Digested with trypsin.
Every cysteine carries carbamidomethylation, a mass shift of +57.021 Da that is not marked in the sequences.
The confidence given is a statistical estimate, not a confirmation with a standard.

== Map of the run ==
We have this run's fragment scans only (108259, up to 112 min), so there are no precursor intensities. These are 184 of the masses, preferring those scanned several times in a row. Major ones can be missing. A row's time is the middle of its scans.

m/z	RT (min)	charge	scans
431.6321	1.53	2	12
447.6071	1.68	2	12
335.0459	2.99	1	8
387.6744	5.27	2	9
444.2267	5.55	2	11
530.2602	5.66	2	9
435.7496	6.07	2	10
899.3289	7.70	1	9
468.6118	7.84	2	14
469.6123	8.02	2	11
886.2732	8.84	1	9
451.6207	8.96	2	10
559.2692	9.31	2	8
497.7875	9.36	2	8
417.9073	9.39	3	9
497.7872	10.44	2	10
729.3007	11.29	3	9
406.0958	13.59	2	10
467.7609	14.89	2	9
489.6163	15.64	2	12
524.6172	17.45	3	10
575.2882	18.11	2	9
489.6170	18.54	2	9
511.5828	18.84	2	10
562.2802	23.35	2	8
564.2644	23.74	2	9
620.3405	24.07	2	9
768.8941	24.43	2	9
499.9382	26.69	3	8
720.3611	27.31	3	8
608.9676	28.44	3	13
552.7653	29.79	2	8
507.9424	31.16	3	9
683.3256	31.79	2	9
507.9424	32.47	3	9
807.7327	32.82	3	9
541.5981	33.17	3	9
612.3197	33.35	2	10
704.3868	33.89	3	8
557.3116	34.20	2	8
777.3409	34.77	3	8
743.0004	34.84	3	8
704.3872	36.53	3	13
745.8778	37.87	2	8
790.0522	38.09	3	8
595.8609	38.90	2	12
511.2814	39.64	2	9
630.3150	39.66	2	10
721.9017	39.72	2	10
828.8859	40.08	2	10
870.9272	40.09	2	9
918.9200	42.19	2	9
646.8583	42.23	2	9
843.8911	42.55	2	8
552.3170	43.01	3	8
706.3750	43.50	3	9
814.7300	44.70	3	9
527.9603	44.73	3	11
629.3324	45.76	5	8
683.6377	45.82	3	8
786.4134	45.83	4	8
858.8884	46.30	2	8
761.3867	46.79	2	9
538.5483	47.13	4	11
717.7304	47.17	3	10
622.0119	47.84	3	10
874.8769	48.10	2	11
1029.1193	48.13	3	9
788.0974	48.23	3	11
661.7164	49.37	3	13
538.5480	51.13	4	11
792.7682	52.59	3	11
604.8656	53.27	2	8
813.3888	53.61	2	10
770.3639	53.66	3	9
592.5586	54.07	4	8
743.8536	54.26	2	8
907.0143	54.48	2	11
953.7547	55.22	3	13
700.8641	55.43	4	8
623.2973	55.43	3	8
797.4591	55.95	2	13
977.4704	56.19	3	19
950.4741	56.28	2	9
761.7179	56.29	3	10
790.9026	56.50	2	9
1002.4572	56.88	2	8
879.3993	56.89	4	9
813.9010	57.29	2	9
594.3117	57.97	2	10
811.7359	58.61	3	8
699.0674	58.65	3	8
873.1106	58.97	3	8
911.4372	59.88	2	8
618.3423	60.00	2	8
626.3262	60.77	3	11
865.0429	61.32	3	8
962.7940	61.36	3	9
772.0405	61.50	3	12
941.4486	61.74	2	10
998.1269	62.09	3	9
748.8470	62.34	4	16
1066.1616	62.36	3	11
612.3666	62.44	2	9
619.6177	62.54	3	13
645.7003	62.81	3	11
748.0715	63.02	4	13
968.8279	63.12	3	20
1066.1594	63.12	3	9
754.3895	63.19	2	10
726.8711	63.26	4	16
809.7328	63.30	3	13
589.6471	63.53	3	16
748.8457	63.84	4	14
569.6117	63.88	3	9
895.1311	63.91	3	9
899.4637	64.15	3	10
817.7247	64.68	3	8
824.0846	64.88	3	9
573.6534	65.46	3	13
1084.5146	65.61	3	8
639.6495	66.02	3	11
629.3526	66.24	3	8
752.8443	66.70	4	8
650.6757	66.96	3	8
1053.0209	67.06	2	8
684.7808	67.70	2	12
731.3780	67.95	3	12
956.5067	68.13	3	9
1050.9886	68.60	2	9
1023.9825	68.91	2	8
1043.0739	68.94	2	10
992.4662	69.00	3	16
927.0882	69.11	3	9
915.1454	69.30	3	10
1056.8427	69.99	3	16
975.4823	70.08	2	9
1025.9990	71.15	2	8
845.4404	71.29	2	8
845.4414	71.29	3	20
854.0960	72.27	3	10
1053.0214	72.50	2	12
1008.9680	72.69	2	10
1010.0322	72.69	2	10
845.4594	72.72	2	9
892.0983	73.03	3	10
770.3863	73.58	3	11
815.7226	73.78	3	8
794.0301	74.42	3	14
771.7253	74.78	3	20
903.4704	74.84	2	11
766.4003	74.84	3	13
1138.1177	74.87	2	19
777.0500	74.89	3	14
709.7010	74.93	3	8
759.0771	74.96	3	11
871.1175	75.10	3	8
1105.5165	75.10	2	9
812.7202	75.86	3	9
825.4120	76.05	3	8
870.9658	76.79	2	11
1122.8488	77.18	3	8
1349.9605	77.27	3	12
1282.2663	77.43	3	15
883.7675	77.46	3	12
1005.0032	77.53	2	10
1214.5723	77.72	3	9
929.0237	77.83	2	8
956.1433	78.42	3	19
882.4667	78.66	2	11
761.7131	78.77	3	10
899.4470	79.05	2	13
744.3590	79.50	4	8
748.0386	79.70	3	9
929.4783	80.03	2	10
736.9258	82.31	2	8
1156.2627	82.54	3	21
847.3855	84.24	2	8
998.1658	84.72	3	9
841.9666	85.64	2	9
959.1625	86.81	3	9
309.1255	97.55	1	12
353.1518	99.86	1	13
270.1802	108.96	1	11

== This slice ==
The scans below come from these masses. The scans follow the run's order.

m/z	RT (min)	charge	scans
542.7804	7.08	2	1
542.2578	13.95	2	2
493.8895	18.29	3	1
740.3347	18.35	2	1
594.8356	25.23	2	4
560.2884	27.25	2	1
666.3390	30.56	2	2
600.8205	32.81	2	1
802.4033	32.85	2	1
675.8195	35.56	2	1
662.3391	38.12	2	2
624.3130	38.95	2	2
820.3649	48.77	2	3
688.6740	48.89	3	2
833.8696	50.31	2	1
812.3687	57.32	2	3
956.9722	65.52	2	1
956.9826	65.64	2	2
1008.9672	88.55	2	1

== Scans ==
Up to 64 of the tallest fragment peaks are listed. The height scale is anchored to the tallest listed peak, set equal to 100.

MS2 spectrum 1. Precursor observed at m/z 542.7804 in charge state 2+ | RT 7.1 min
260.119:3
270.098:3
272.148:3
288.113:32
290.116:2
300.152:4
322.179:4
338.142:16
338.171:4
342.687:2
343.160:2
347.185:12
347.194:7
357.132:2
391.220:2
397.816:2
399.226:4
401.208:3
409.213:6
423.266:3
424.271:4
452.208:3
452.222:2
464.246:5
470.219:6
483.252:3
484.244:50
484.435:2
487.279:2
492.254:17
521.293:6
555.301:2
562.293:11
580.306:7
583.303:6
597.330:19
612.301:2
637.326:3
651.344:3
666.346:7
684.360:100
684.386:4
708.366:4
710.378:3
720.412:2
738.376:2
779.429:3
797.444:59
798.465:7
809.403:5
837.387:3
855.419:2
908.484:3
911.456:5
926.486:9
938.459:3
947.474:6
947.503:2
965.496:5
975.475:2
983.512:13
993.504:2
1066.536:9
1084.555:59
Assigned peaks: 260.119 is a3, 288.113 is b3, 300.152 is internal GEI, 338.142 is internal HAE, 342.687 is y6++, 347.194 is y3, 399.226 is y7++, 401.208 is b4, 409.213 is internal SIHA, 470.219 is b5-H2O, 483.252 is y9-H2O++, 484.244 is y4, 492.254 is y9++, 580.306 is y5-NH3, 583.303 is b6-H2O, 597.330 is y5, 666.346 is y6-H2O, 684.360 is y6, 710.378 is a7, 738.376 is b7, 779.429 is y7-H2O, 797.444 is y7, 809.403 is b8, 908.484 is y8-H2O, 926.486 is y8, 938.459 is b9, 965.496 is y9-H2O, 983.512 is y9, 1084.555 is precursor
Sequence: TGEISIHAEK
Match probability: 0.99

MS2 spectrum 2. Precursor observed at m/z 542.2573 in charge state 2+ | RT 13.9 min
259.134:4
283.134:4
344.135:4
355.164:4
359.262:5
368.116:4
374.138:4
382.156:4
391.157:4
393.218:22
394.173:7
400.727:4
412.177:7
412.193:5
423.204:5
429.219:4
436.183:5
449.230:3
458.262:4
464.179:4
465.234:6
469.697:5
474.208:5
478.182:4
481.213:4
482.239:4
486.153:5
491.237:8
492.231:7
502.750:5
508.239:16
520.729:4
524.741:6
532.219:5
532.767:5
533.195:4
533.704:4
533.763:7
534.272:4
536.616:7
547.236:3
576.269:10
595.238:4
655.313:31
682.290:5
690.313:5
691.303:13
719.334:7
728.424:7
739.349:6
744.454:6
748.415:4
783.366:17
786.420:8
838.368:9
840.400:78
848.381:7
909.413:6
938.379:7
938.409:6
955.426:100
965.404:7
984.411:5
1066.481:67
Assigned peaks: 283.134 is b3-H2O, 391.157 is internal QFD, 393.218 is y3, 412.177 is b4-NH3, 412.193 is y7-NH3++, 469.697 is y8-NH3++, 508.239 is y4, 576.269 is b5, 655.313 is y5, 691.303 is b6, 783.366 is y6, 838.368 is b7, 840.400 is y7, 909.413 is b8, 938.409 is y8-NH3, 955.426 is y8
Sequence: KDGQFDFAR
Match probability: 0.99

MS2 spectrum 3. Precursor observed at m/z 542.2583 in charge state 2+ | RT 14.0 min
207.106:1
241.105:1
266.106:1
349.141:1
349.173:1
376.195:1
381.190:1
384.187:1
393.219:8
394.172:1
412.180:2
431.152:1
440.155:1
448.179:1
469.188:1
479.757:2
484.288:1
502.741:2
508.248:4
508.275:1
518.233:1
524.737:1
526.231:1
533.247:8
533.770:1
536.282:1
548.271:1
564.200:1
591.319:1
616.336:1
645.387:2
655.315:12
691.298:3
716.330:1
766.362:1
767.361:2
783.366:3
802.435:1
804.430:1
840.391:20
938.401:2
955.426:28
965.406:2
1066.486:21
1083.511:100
The same precursor as scan 2 and at about the same time. Shared peaks include that scan's b6, y3, y4, y5, y6, y7 and y8.
Assigned peaks: 376.195 is y3-NH3, 393.219 is y3, 412.180 is b4-NH3, 448.179 is internal DGQF, 508.248 is y4, 655.315 is y5, 691.298 is b6, 783.366 is y6, 840.391 is y7, 938.401 is y8-NH3, 955.426 is y8, 1083.511 is precursor
Sequence: KDGQFDFAR
Match probability: 0.99

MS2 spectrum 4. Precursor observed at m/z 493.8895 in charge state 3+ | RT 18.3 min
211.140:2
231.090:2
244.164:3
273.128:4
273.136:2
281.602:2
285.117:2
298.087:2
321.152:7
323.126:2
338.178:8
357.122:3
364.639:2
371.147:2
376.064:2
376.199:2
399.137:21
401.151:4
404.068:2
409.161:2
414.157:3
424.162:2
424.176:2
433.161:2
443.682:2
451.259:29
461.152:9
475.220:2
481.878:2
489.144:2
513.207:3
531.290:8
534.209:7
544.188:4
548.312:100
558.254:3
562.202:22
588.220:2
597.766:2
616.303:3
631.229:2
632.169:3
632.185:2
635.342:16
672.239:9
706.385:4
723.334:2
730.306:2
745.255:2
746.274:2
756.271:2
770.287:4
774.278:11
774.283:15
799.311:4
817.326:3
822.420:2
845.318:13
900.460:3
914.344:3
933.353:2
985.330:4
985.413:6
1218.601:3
Assigned peaks: 211.140 is internal PI, 281.602 is b4++, 321.152 is y2-NH3, 338.178 is y2, 371.147 is a3, 399.137 is b3, 414.157 is b7-H2O++, 451.259 is y3, 461.152 is internal CHY, 513.207 is internal HYPD, 531.290 is y4-NH3, 534.209 is a4, 544.188 is b4-H2O, 548.312 is y4, 562.202 is b4, 635.342 is y5, 706.385 is y6, 756.271 is b6-H2O, 774.283 is b6, 817.326 is a7, 845.318 is b7, 900.460 is y8-H2O, 914.344 is b8-H2O, 1218.601 is y10
Sequence: TCHYPDASPIYR
Match probability: 0.99

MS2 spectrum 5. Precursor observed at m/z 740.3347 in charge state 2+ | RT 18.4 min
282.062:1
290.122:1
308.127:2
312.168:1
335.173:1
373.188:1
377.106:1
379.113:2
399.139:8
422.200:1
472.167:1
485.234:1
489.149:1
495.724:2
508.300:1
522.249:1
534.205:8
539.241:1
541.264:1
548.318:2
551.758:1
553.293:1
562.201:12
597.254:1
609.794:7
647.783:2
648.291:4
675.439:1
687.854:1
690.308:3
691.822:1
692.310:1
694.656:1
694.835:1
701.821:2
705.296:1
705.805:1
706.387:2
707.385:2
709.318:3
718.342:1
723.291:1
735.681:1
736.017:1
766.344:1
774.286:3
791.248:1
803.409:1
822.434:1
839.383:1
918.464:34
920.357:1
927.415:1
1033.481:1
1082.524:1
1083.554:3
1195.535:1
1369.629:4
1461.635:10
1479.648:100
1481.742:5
Same neutral mass as scan 4, at another charge and at about the same time. The peaks in common include scan 4's b3, b4, b6, y4 and y6.
Assigned peaks: 399.139 is b3, 541.264 is y9++, 548.318 is y4, 562.201 is b4, 609.794 is y10++, 706.387 is y6, 774.286 is b6, 803.409 is y7-H2O, 918.464 is y8
Sequence: TCHYPDASPIYR
Match probability: 0.90

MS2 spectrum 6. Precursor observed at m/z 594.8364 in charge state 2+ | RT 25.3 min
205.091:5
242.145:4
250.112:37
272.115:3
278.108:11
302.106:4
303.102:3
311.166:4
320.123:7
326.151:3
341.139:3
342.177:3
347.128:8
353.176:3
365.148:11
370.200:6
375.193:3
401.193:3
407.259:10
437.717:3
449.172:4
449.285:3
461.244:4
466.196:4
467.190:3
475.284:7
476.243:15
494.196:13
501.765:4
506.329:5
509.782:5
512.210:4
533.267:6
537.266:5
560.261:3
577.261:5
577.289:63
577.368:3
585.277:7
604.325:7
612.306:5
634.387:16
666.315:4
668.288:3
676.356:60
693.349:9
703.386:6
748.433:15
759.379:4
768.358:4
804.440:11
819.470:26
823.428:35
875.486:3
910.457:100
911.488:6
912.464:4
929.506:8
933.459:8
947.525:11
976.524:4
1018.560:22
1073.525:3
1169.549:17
Assigned peaks: 242.145 is b3, 353.176 is b4-NH3, 407.259 is y3, 506.329 is y4, 509.782 is y10++, 537.266 is b6-H2O, 577.368 is y5, 612.306 is b7, 634.387 is y6, 666.315 is b8-NH3, 748.433 is y7, 819.470 is y8, 947.525 is y9, 1018.560 is y10
Sequence: VAAQANGAVFIK
Match probability: 0.99

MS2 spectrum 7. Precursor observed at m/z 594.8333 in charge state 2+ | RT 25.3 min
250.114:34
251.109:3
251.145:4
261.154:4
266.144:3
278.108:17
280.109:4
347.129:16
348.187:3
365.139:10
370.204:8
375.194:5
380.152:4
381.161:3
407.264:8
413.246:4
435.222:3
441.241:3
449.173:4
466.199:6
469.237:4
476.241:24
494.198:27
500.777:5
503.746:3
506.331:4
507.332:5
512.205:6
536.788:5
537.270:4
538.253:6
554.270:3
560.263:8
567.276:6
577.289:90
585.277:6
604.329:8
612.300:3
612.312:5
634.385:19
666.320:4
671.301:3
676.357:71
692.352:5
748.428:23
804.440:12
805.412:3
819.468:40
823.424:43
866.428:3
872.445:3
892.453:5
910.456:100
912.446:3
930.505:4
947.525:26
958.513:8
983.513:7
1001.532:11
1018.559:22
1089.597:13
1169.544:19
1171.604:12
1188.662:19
The same precursor as scan 6 and at about the same time. Shared peaks include scan 6's b7, y3, y4, y6, y7, y8, y9 and y10.
Assigned peaks: 370.204 is b4, 407.264 is y3, 413.246 is a5, 441.241 is b5, 506.331 is y4, 536.788 is y11-NH3++, 537.270 is b6-H2O, 538.253 is b6-NH3, 612.312 is b7, 634.385 is y6, 666.320 is b8-NH3, 748.428 is y7, 819.468 is y8, 912.446 is b10-NH3, 930.505 is y9-NH3, 947.525 is y9, 1001.532 is y10-NH3, 1018.559 is y10, 1089.597 is y11, 1188.662 is precursor
Sequence: VAAQANGAVFIK
Match probability: 0.99

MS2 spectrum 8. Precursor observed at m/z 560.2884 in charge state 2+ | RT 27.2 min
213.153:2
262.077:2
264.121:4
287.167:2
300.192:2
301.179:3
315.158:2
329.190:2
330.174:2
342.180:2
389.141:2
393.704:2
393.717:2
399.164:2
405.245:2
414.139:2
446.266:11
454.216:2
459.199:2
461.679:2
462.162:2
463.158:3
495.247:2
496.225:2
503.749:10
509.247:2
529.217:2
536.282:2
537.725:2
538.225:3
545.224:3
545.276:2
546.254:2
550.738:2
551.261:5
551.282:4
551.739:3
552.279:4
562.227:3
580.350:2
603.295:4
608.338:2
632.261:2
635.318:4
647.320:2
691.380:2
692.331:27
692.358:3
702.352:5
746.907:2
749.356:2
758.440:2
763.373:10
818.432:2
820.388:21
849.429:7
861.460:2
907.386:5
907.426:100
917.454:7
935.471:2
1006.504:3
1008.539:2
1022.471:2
Assigned peaks: 300.192 is b3, 446.266 is y4, 454.216 is y9++, 495.247 is y10-NH3++, 503.749 is y10++, 551.282 is precursor-H2O++, 692.331 is y6, 763.373 is y7, 820.388 is y8, 907.426 is y9, 1006.504 is y10
Sequence: LVSGAMDGLTR
Match probability: 0.99

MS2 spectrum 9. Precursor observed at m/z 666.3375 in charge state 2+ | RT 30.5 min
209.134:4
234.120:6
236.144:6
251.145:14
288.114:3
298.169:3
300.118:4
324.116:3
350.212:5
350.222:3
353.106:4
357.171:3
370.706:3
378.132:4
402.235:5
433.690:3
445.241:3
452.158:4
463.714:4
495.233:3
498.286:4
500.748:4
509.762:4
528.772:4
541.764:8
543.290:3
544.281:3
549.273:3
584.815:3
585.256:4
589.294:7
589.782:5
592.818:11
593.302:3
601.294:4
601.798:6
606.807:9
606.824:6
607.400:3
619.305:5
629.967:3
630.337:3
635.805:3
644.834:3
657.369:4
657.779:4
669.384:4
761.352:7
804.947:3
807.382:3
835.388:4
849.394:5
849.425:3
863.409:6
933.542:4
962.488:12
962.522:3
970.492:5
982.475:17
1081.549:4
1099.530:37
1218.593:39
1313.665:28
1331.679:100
Assigned peaks: 251.145 is b2, 350.222 is b3, 370.706 is b6++, 541.764 is b9-NH3++, 601.294 is y10-NH3++, 606.824 is b10++, 835.388 is y7, 970.492 is b8, 982.475 is y8, 1081.549 is y9, 1099.530 is b9, 1218.593 is y10, 1331.679 is precursor
Sequence: IHVFDKETELT
Match probability: 0.99

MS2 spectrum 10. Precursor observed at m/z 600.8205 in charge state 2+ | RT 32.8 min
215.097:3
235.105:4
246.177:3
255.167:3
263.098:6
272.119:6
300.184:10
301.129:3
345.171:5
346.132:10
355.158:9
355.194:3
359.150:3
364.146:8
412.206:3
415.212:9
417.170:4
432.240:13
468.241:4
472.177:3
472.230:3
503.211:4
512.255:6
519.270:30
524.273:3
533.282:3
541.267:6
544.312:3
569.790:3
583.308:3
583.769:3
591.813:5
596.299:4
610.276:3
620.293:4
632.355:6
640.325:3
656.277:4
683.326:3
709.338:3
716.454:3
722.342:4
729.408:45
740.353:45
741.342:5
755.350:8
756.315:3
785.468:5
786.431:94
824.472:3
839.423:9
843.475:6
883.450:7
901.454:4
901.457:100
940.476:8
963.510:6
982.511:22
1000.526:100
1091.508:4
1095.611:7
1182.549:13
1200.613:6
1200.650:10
Assigned peaks: 246.177 is y2, 300.184 is b3, 355.194 is internal GPIS, 415.212 is b4, 432.240 is y4, 472.230 is b5, 519.270 is y5, 591.813 is precursor-H2O++, 632.355 is y6, 729.408 is y7, 786.431 is y8, 883.450 is y9-H2O, 901.457 is y9, 982.511 is y10-H2O, 1000.526 is y10, 1095.611 is y11-H2O
Sequence: SIVDGPISGEVK
Match probability: 0.99

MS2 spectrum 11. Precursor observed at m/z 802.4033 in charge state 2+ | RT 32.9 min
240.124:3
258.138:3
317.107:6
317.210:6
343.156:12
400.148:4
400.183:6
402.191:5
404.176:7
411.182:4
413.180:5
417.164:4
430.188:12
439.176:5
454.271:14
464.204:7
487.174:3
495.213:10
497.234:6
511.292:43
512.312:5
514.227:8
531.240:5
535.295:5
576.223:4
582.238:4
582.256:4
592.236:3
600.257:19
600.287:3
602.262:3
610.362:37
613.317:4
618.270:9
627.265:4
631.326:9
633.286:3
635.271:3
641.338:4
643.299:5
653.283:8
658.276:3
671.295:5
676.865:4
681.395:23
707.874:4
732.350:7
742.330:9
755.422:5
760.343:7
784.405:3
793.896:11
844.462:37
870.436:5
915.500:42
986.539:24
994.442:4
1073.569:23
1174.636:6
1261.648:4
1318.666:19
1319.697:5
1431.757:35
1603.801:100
Assigned peaks: 343.156 is b4, 430.188 is b5, 454.271 is y4, 511.292 is y5, 531.240 is b6, 600.257 is b7-H2O, 610.362 is y6, 618.270 is b7, 631.326 is y13++, 671.295 is b8-H2O, 681.395 is y7, 707.874 is y15-NH3++, 732.350 is a9, 742.330 is b9-H2O, 760.343 is b9, 793.896 is precursor-NH3++, 844.462 is y8, 915.500 is y9, 986.539 is y10, 994.442 is b11, 1073.569 is y11, 1261.648 is y13, 1318.666 is y14, 1431.757 is y15, 1603.801 is precursor
Sequence: GDIGSTSAAYAVGHLGK
Match probability: 0.99

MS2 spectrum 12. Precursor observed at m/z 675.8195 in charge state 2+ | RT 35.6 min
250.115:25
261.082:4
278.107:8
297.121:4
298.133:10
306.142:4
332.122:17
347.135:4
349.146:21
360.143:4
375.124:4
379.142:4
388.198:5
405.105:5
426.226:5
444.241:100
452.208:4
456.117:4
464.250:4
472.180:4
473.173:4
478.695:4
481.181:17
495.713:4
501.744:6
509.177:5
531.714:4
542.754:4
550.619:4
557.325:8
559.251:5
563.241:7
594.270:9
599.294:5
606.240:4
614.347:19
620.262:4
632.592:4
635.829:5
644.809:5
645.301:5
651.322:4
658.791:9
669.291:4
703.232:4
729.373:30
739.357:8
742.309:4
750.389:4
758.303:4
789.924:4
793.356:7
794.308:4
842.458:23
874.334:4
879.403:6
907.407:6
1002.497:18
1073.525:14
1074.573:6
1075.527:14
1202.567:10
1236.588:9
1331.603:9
Assigned peaks: 250.115 is a2, 261.082 is b2-NH3, 278.107 is b2, 332.122 is b3-NH3, 349.146 is b3, 426.226 is y4-H2O, 444.241 is y4, 481.181 is a4, 501.744 is y9++, 509.177 is b4, 557.325 is y5, 614.347 is y6, 729.373 is y7, 794.308 is b7, 842.458 is y8, 879.403 is a8, 907.407 is b8, 1002.497 is y9, 1073.525 is y10, 1236.588 is y11
Sequence: NYACLDGIPEAK
Match probability: 0.99

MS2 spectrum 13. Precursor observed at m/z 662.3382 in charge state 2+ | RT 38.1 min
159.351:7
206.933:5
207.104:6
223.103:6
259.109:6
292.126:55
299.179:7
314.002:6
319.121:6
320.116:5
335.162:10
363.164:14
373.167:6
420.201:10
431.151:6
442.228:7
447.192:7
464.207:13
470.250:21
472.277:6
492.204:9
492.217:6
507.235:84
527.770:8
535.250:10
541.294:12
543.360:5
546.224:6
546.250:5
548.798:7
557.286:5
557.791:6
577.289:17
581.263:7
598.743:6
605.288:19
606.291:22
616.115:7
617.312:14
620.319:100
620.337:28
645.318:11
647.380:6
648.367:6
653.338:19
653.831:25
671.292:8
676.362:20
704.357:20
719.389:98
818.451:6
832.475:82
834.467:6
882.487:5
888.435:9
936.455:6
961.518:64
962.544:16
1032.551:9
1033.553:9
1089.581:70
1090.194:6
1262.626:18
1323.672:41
Assigned peaks: 292.126 is b3, 363.164 is b4, 373.167 is internal LSDG, 420.201 is y4, 492.204 is b5, 507.235 is y5, 605.288 is b6, 620.319 is y6, 653.338 is precursor-H2O++, 653.831 is precursor-NH3++, 676.362 is a7, 704.357 is b7, 719.389 is y7, 832.475 is y8, 961.518 is y9, 1032.551 is y10, 1033.553 is y10 isotope, 1089.581 is y11, 1323.672 is precursor
Sequence: AYGAELVLSDGTK
Match probability: 0.99

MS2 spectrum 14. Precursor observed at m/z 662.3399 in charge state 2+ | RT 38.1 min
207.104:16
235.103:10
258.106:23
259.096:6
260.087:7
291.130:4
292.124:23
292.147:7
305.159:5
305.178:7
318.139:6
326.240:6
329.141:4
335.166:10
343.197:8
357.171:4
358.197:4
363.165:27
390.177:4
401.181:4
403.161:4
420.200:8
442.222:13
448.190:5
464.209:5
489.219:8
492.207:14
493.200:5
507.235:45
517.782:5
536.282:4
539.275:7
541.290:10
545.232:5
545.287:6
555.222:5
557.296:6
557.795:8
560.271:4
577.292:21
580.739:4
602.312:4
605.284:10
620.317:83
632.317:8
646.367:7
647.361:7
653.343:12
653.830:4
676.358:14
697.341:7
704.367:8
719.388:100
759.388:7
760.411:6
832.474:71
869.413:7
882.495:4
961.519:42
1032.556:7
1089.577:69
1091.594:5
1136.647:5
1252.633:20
The same precursor as scan 13 and at about the same time. The peaks in common include that scan's y4, y5, y6, y7, y8, y9, y10 and y11.
Assigned peaks: 235.103 is b2, 258.106 is internal GAE, 260.087 is internal SDG, 292.124 is b3, 305.178 is y3, 326.240 is internal LVL, 335.166 is a4, 363.165 is b4, 420.200 is y4, 464.209 is a5, 489.219 is y5-H2O, 492.207 is b5, 507.235 is y5, 536.282 is y11-H2O++, 545.287 is y11++, 577.292 is a6, 602.312 is y6-H2O, 605.284 is b6, 620.317 is y6, 653.343 is precursor-H2O++, 653.830 is precursor-NH3++, 676.358 is a7, 704.367 is b7, 719.388 is y7, 832.474 is y8, 961.519 is y9, 1032.556 is y10, 1089.577 is y11, 1252.633 is y12
Sequence: AYGAELVLSDGTK
Match probability: 0.99

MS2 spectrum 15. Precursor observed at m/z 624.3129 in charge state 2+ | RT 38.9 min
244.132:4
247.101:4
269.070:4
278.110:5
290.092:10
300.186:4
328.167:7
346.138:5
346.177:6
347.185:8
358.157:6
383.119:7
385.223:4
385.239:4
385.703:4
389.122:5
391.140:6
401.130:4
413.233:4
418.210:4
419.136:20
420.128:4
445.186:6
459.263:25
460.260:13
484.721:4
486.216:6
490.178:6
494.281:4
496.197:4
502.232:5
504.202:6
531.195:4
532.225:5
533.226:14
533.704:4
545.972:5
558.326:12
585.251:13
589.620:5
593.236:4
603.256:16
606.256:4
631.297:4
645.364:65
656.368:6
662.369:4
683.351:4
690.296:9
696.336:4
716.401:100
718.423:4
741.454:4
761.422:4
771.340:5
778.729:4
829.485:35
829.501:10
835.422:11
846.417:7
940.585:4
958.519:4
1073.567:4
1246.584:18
Assigned peaks: 290.092 is b3, 346.177 is y3, 358.157 is internal DEL, 391.140 is a4, 401.130 is b4-H2O, 419.136 is b4, 459.263 is y4, 532.225 is b5, 558.326 is y5, 585.251 is b6-H2O, 603.256 is b6, 645.364 is y6, 690.296 is b7, 716.401 is y7, 771.340 is b8-H2O, 829.485 is y8, 958.519 is y9, 1073.567 is y10
Sequence: SSDELASVLNGR
Match probability: 0.99

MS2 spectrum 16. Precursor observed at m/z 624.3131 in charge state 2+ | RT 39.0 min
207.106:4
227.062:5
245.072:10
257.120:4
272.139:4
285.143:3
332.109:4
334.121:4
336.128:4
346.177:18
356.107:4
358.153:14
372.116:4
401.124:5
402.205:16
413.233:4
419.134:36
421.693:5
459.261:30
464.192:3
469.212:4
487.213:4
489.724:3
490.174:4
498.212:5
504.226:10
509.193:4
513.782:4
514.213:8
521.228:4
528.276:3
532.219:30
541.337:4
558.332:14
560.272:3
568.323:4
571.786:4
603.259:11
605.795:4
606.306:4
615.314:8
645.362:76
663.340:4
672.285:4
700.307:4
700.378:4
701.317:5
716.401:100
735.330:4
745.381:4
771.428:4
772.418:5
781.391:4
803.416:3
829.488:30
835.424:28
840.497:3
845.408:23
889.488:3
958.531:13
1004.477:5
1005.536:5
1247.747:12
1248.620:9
The same precursor as scan 15 and at about the same time. Shared peaks include that scan's b6, y3, y4, y5, y6, y7, y8 and y9.
Assigned peaks: 346.177 is y3, 401.124 is b4-H2O, 419.134 is b4, 459.261 is y4, 504.226 is a5, 514.213 is b5-H2O, 528.276 is y10-H2O++, 532.219 is b5, 558.332 is y5, 571.786 is y11-H2O++, 603.259 is b6, 615.314 is precursor-H2O++, 645.362 is y6, 672.285 is b7-H2O, 716.401 is y7, 829.488 is y8, 958.531 is y9
Sequence: SSDELASVLNGR
Match probability: 0.99

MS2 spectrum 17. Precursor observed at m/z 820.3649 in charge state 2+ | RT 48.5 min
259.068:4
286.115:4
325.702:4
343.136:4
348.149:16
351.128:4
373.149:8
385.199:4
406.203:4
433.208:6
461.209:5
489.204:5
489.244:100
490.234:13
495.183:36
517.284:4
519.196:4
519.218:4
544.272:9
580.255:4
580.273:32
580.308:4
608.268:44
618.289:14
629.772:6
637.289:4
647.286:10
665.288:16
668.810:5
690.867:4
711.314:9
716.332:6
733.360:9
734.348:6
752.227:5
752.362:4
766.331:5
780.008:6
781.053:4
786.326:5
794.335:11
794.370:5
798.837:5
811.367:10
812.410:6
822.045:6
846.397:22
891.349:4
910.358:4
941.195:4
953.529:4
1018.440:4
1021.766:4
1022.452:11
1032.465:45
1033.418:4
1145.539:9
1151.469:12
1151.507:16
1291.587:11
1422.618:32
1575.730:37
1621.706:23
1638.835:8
Assigned peaks: 348.149 is b3, 489.244 is y4, 495.183 is b4, 544.272 is b5-CH4SO, 580.273 is a5, 608.268 is b5, 618.289 is y5, 647.286 is b6-H2O, 665.288 is b6, 711.314 is y12++, 794.335 is b7, 811.367 is precursor-H2O++, 846.397 is y7, 891.349 is b8-H2O, 1022.452 is b9, 1032.465 is y9, 1145.539 is y10, 1151.507 is b10
Sequence: FAEM[Oxidation]LGEDLEPNMK
Match probability: 0.99

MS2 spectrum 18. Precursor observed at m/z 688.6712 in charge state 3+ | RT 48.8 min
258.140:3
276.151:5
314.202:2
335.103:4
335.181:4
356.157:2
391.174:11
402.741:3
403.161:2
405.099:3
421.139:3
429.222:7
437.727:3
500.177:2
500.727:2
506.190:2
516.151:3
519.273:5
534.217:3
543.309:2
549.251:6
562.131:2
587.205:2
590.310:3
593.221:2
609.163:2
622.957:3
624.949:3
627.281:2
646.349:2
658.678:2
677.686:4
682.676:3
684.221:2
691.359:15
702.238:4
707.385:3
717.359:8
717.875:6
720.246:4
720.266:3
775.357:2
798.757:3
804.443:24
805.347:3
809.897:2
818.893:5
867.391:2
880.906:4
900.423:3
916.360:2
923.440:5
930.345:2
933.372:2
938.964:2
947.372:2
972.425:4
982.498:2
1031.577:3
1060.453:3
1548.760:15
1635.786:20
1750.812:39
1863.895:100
Assigned peaks: 258.140 is y2-H2O, 276.151 is y2, 314.202 is b3, 403.161 is internal CEL, 519.273 is y4, 590.310 is y5, 682.676 is precursor-H2O+++, 691.359 is y6, 717.359 is y12++, 804.443 is y7, 809.897 is y14-NH3++, 867.391 is y15-NH3++, 923.440 is y16-H2O++, 1031.577 is y9, 1548.760 is y13, 1635.786 is y14, 1750.812 is y15, 1863.895 is y16
Sequence: TVLDSDCELNILTAKDEK
Match probability: 0.50
Could also be: TVIDSDCELNILTAKDEK (prob. 0.50)
The I/L forms fit the peaks equally well.

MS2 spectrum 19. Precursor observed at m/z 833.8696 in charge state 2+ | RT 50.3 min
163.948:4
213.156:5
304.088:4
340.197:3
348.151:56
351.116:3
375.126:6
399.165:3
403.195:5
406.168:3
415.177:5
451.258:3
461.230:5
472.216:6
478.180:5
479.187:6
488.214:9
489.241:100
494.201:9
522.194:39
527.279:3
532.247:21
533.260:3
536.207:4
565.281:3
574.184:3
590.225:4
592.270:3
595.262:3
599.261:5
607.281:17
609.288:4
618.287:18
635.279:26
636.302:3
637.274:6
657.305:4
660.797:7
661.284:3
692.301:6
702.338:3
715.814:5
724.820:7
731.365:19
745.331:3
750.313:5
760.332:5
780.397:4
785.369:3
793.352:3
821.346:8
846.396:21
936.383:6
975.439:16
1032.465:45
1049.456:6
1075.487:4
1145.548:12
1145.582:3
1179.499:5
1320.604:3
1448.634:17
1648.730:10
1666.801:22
Assigned peaks: nothing assigned
Sequence: none found

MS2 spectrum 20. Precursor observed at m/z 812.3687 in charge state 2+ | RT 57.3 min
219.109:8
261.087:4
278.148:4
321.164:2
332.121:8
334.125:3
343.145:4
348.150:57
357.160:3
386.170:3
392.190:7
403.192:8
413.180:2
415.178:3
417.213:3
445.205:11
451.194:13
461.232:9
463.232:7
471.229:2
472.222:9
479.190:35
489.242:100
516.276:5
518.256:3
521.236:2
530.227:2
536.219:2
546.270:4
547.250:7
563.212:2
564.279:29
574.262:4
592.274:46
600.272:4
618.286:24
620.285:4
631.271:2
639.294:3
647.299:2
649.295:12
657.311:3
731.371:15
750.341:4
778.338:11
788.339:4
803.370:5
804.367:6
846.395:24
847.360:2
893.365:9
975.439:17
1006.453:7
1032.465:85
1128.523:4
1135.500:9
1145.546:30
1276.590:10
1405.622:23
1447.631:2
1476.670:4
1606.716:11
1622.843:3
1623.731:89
Relative to scan 17, this peptide measures about 15.99 Da lighter. Shared peaks include scan 17's b3, y4, y5, y7, y9 and y10. Shifted by that mass: that scan's b4 to 479.190, b5 to 592.274, b6 to 649.295, b7 to 778.338, b9 to 1006.453.
Assigned peaks: 219.109 is b2, 261.087 is internal EM, 278.148 is y2, 348.150 is b3, 392.190 is y3, 415.178 is internal LGED, 445.205 is internal AEML, 451.194 is a4, 472.222 is y4-NH3, 479.190 is b4, 489.242 is y4, 564.279 is y10-H2O++, 574.262 is b5-H2O, 592.274 is b5, 600.272 is y5-H2O, 618.286 is y5, 649.295 is b6, 731.371 is y6, 750.341 is a7, 778.338 is b7, 803.370 is precursor-H2O++, 846.395 is y7, 893.365 is b8, 975.439 is y8, 1006.453 is b9, 1032.465 is y9, 1128.523 is y10-NH3, 1135.500 is b10, 1145.546 is y10, 1276.590 is y11, 1405.622 is y12, 1476.670 is y13, 1623.731 is precursor
Sequence: FAEMLGEDLEPNMK
Match probability: 0.99

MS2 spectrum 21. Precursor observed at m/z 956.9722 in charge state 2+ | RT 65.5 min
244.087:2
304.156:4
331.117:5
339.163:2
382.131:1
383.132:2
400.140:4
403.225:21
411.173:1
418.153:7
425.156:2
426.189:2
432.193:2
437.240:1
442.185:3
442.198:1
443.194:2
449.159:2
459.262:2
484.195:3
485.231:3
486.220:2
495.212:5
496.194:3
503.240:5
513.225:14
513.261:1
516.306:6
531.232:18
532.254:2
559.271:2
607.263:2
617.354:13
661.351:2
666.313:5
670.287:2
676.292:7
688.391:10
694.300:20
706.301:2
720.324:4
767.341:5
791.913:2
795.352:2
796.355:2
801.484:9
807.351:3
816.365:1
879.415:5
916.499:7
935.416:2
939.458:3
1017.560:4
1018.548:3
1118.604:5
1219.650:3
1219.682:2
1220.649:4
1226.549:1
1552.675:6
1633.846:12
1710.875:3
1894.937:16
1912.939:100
Assigned peaks: 304.156 is y2, 331.117 is b4, 400.140 is b5-H2O, 403.225 is y3, 418.153 is b5, 503.240 is a6, 513.225 is b6-H2O, 516.306 is y4, 531.232 is b6, 617.354 is y5, 676.292 is b7-H2O, 688.391 is y6, 694.300 is b7, 791.913 is y14++, 795.352 is b8, 801.484 is y7, 916.499 is y8, 1017.560 is y9, 1118.604 is y10, 1219.650 is y11, 1220.649 is y11 isotope, 1710.875 is y16, 1912.939 is precursor
Sequence: SDGASLYTTTDLATIVER
Match probability: 0.99

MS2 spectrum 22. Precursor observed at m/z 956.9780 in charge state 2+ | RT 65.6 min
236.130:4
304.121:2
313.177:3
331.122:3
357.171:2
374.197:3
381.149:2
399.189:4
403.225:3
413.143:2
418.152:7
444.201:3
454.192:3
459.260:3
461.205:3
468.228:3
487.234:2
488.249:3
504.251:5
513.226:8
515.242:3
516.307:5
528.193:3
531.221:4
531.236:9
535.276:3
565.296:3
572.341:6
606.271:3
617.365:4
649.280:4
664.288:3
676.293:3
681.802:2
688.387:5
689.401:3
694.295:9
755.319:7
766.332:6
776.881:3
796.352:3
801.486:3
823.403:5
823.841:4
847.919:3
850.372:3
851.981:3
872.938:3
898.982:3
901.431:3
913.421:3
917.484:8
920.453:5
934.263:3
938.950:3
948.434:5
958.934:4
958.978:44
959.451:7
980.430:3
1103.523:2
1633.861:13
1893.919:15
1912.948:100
The same precursor as scan 21 and at about the same time. Recurring here: scan 21's b5, b6, b7, y3, y4, y5, y6 and y7.
Assigned peaks: 331.122 is b4, 403.225 is y3, 418.152 is b5, 513.226 is b6-H2O, 516.307 is y4, 531.236 is b6, 617.365 is y5, 676.293 is b7-H2O, 688.387 is y6, 694.295 is b7, 801.486 is y7
Sequence: SDGASLYTTTDLATIVER
Match probability: 0.90

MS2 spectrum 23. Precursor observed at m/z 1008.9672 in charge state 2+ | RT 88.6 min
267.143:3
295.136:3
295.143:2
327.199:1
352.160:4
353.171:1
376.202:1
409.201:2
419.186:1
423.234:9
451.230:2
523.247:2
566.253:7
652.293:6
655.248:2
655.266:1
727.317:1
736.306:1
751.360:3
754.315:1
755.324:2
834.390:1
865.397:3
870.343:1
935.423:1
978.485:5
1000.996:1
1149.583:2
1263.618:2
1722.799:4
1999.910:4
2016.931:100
Assigned peaks: 267.143 is a2, 295.143 is b2, 327.199 is internal LNV, 352.160 is b3, 409.201 is y3, 419.186 is internal FGVD, 423.234 is a4, 451.230 is b4, 523.247 is y4, 566.253 is b5, 652.293 is y5, 736.306 is b7-H2O, 751.360 is y6, 754.315 is b7, 865.397 is y7, 935.423 is y17++, 978.485 is y8, 1263.618 is y11, 1722.799 is y16, 2016.931 is precursor
Sequence: FFGVDGMDGILNVENFDK
Match probability: 0.99

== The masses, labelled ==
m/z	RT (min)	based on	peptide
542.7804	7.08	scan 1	TGEISIHAEK
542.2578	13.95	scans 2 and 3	KDGQFDFAR
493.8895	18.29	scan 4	TCHYPDASPIYR
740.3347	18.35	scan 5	TCHYPDASPIYR
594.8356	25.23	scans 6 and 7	VAAQANGAVFIK
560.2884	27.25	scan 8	LVSGAMDGLTR
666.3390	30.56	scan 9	IHVFDKETELT
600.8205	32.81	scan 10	SIVDGPISGEVK
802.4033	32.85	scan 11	GDIGSTSAAYAVGHLGK
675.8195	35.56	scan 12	NYACLDGIPEAK
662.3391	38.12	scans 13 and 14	AYGAELVLSDGTK
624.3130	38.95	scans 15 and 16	SSDELASVLNGR
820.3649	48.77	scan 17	FAEM[Oxidation]LGEDLEPNMK
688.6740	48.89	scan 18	TVLDSDCELNILTAKDEK (I or L uncertain)
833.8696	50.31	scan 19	unlabelled
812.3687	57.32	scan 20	FAEMLGEDLEPNMK
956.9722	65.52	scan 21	SDGASLYTTTDLATIVER
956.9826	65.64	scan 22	SDGASLYTTTDLATIVER
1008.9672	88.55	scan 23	FFGVDGMDGILNVENFDK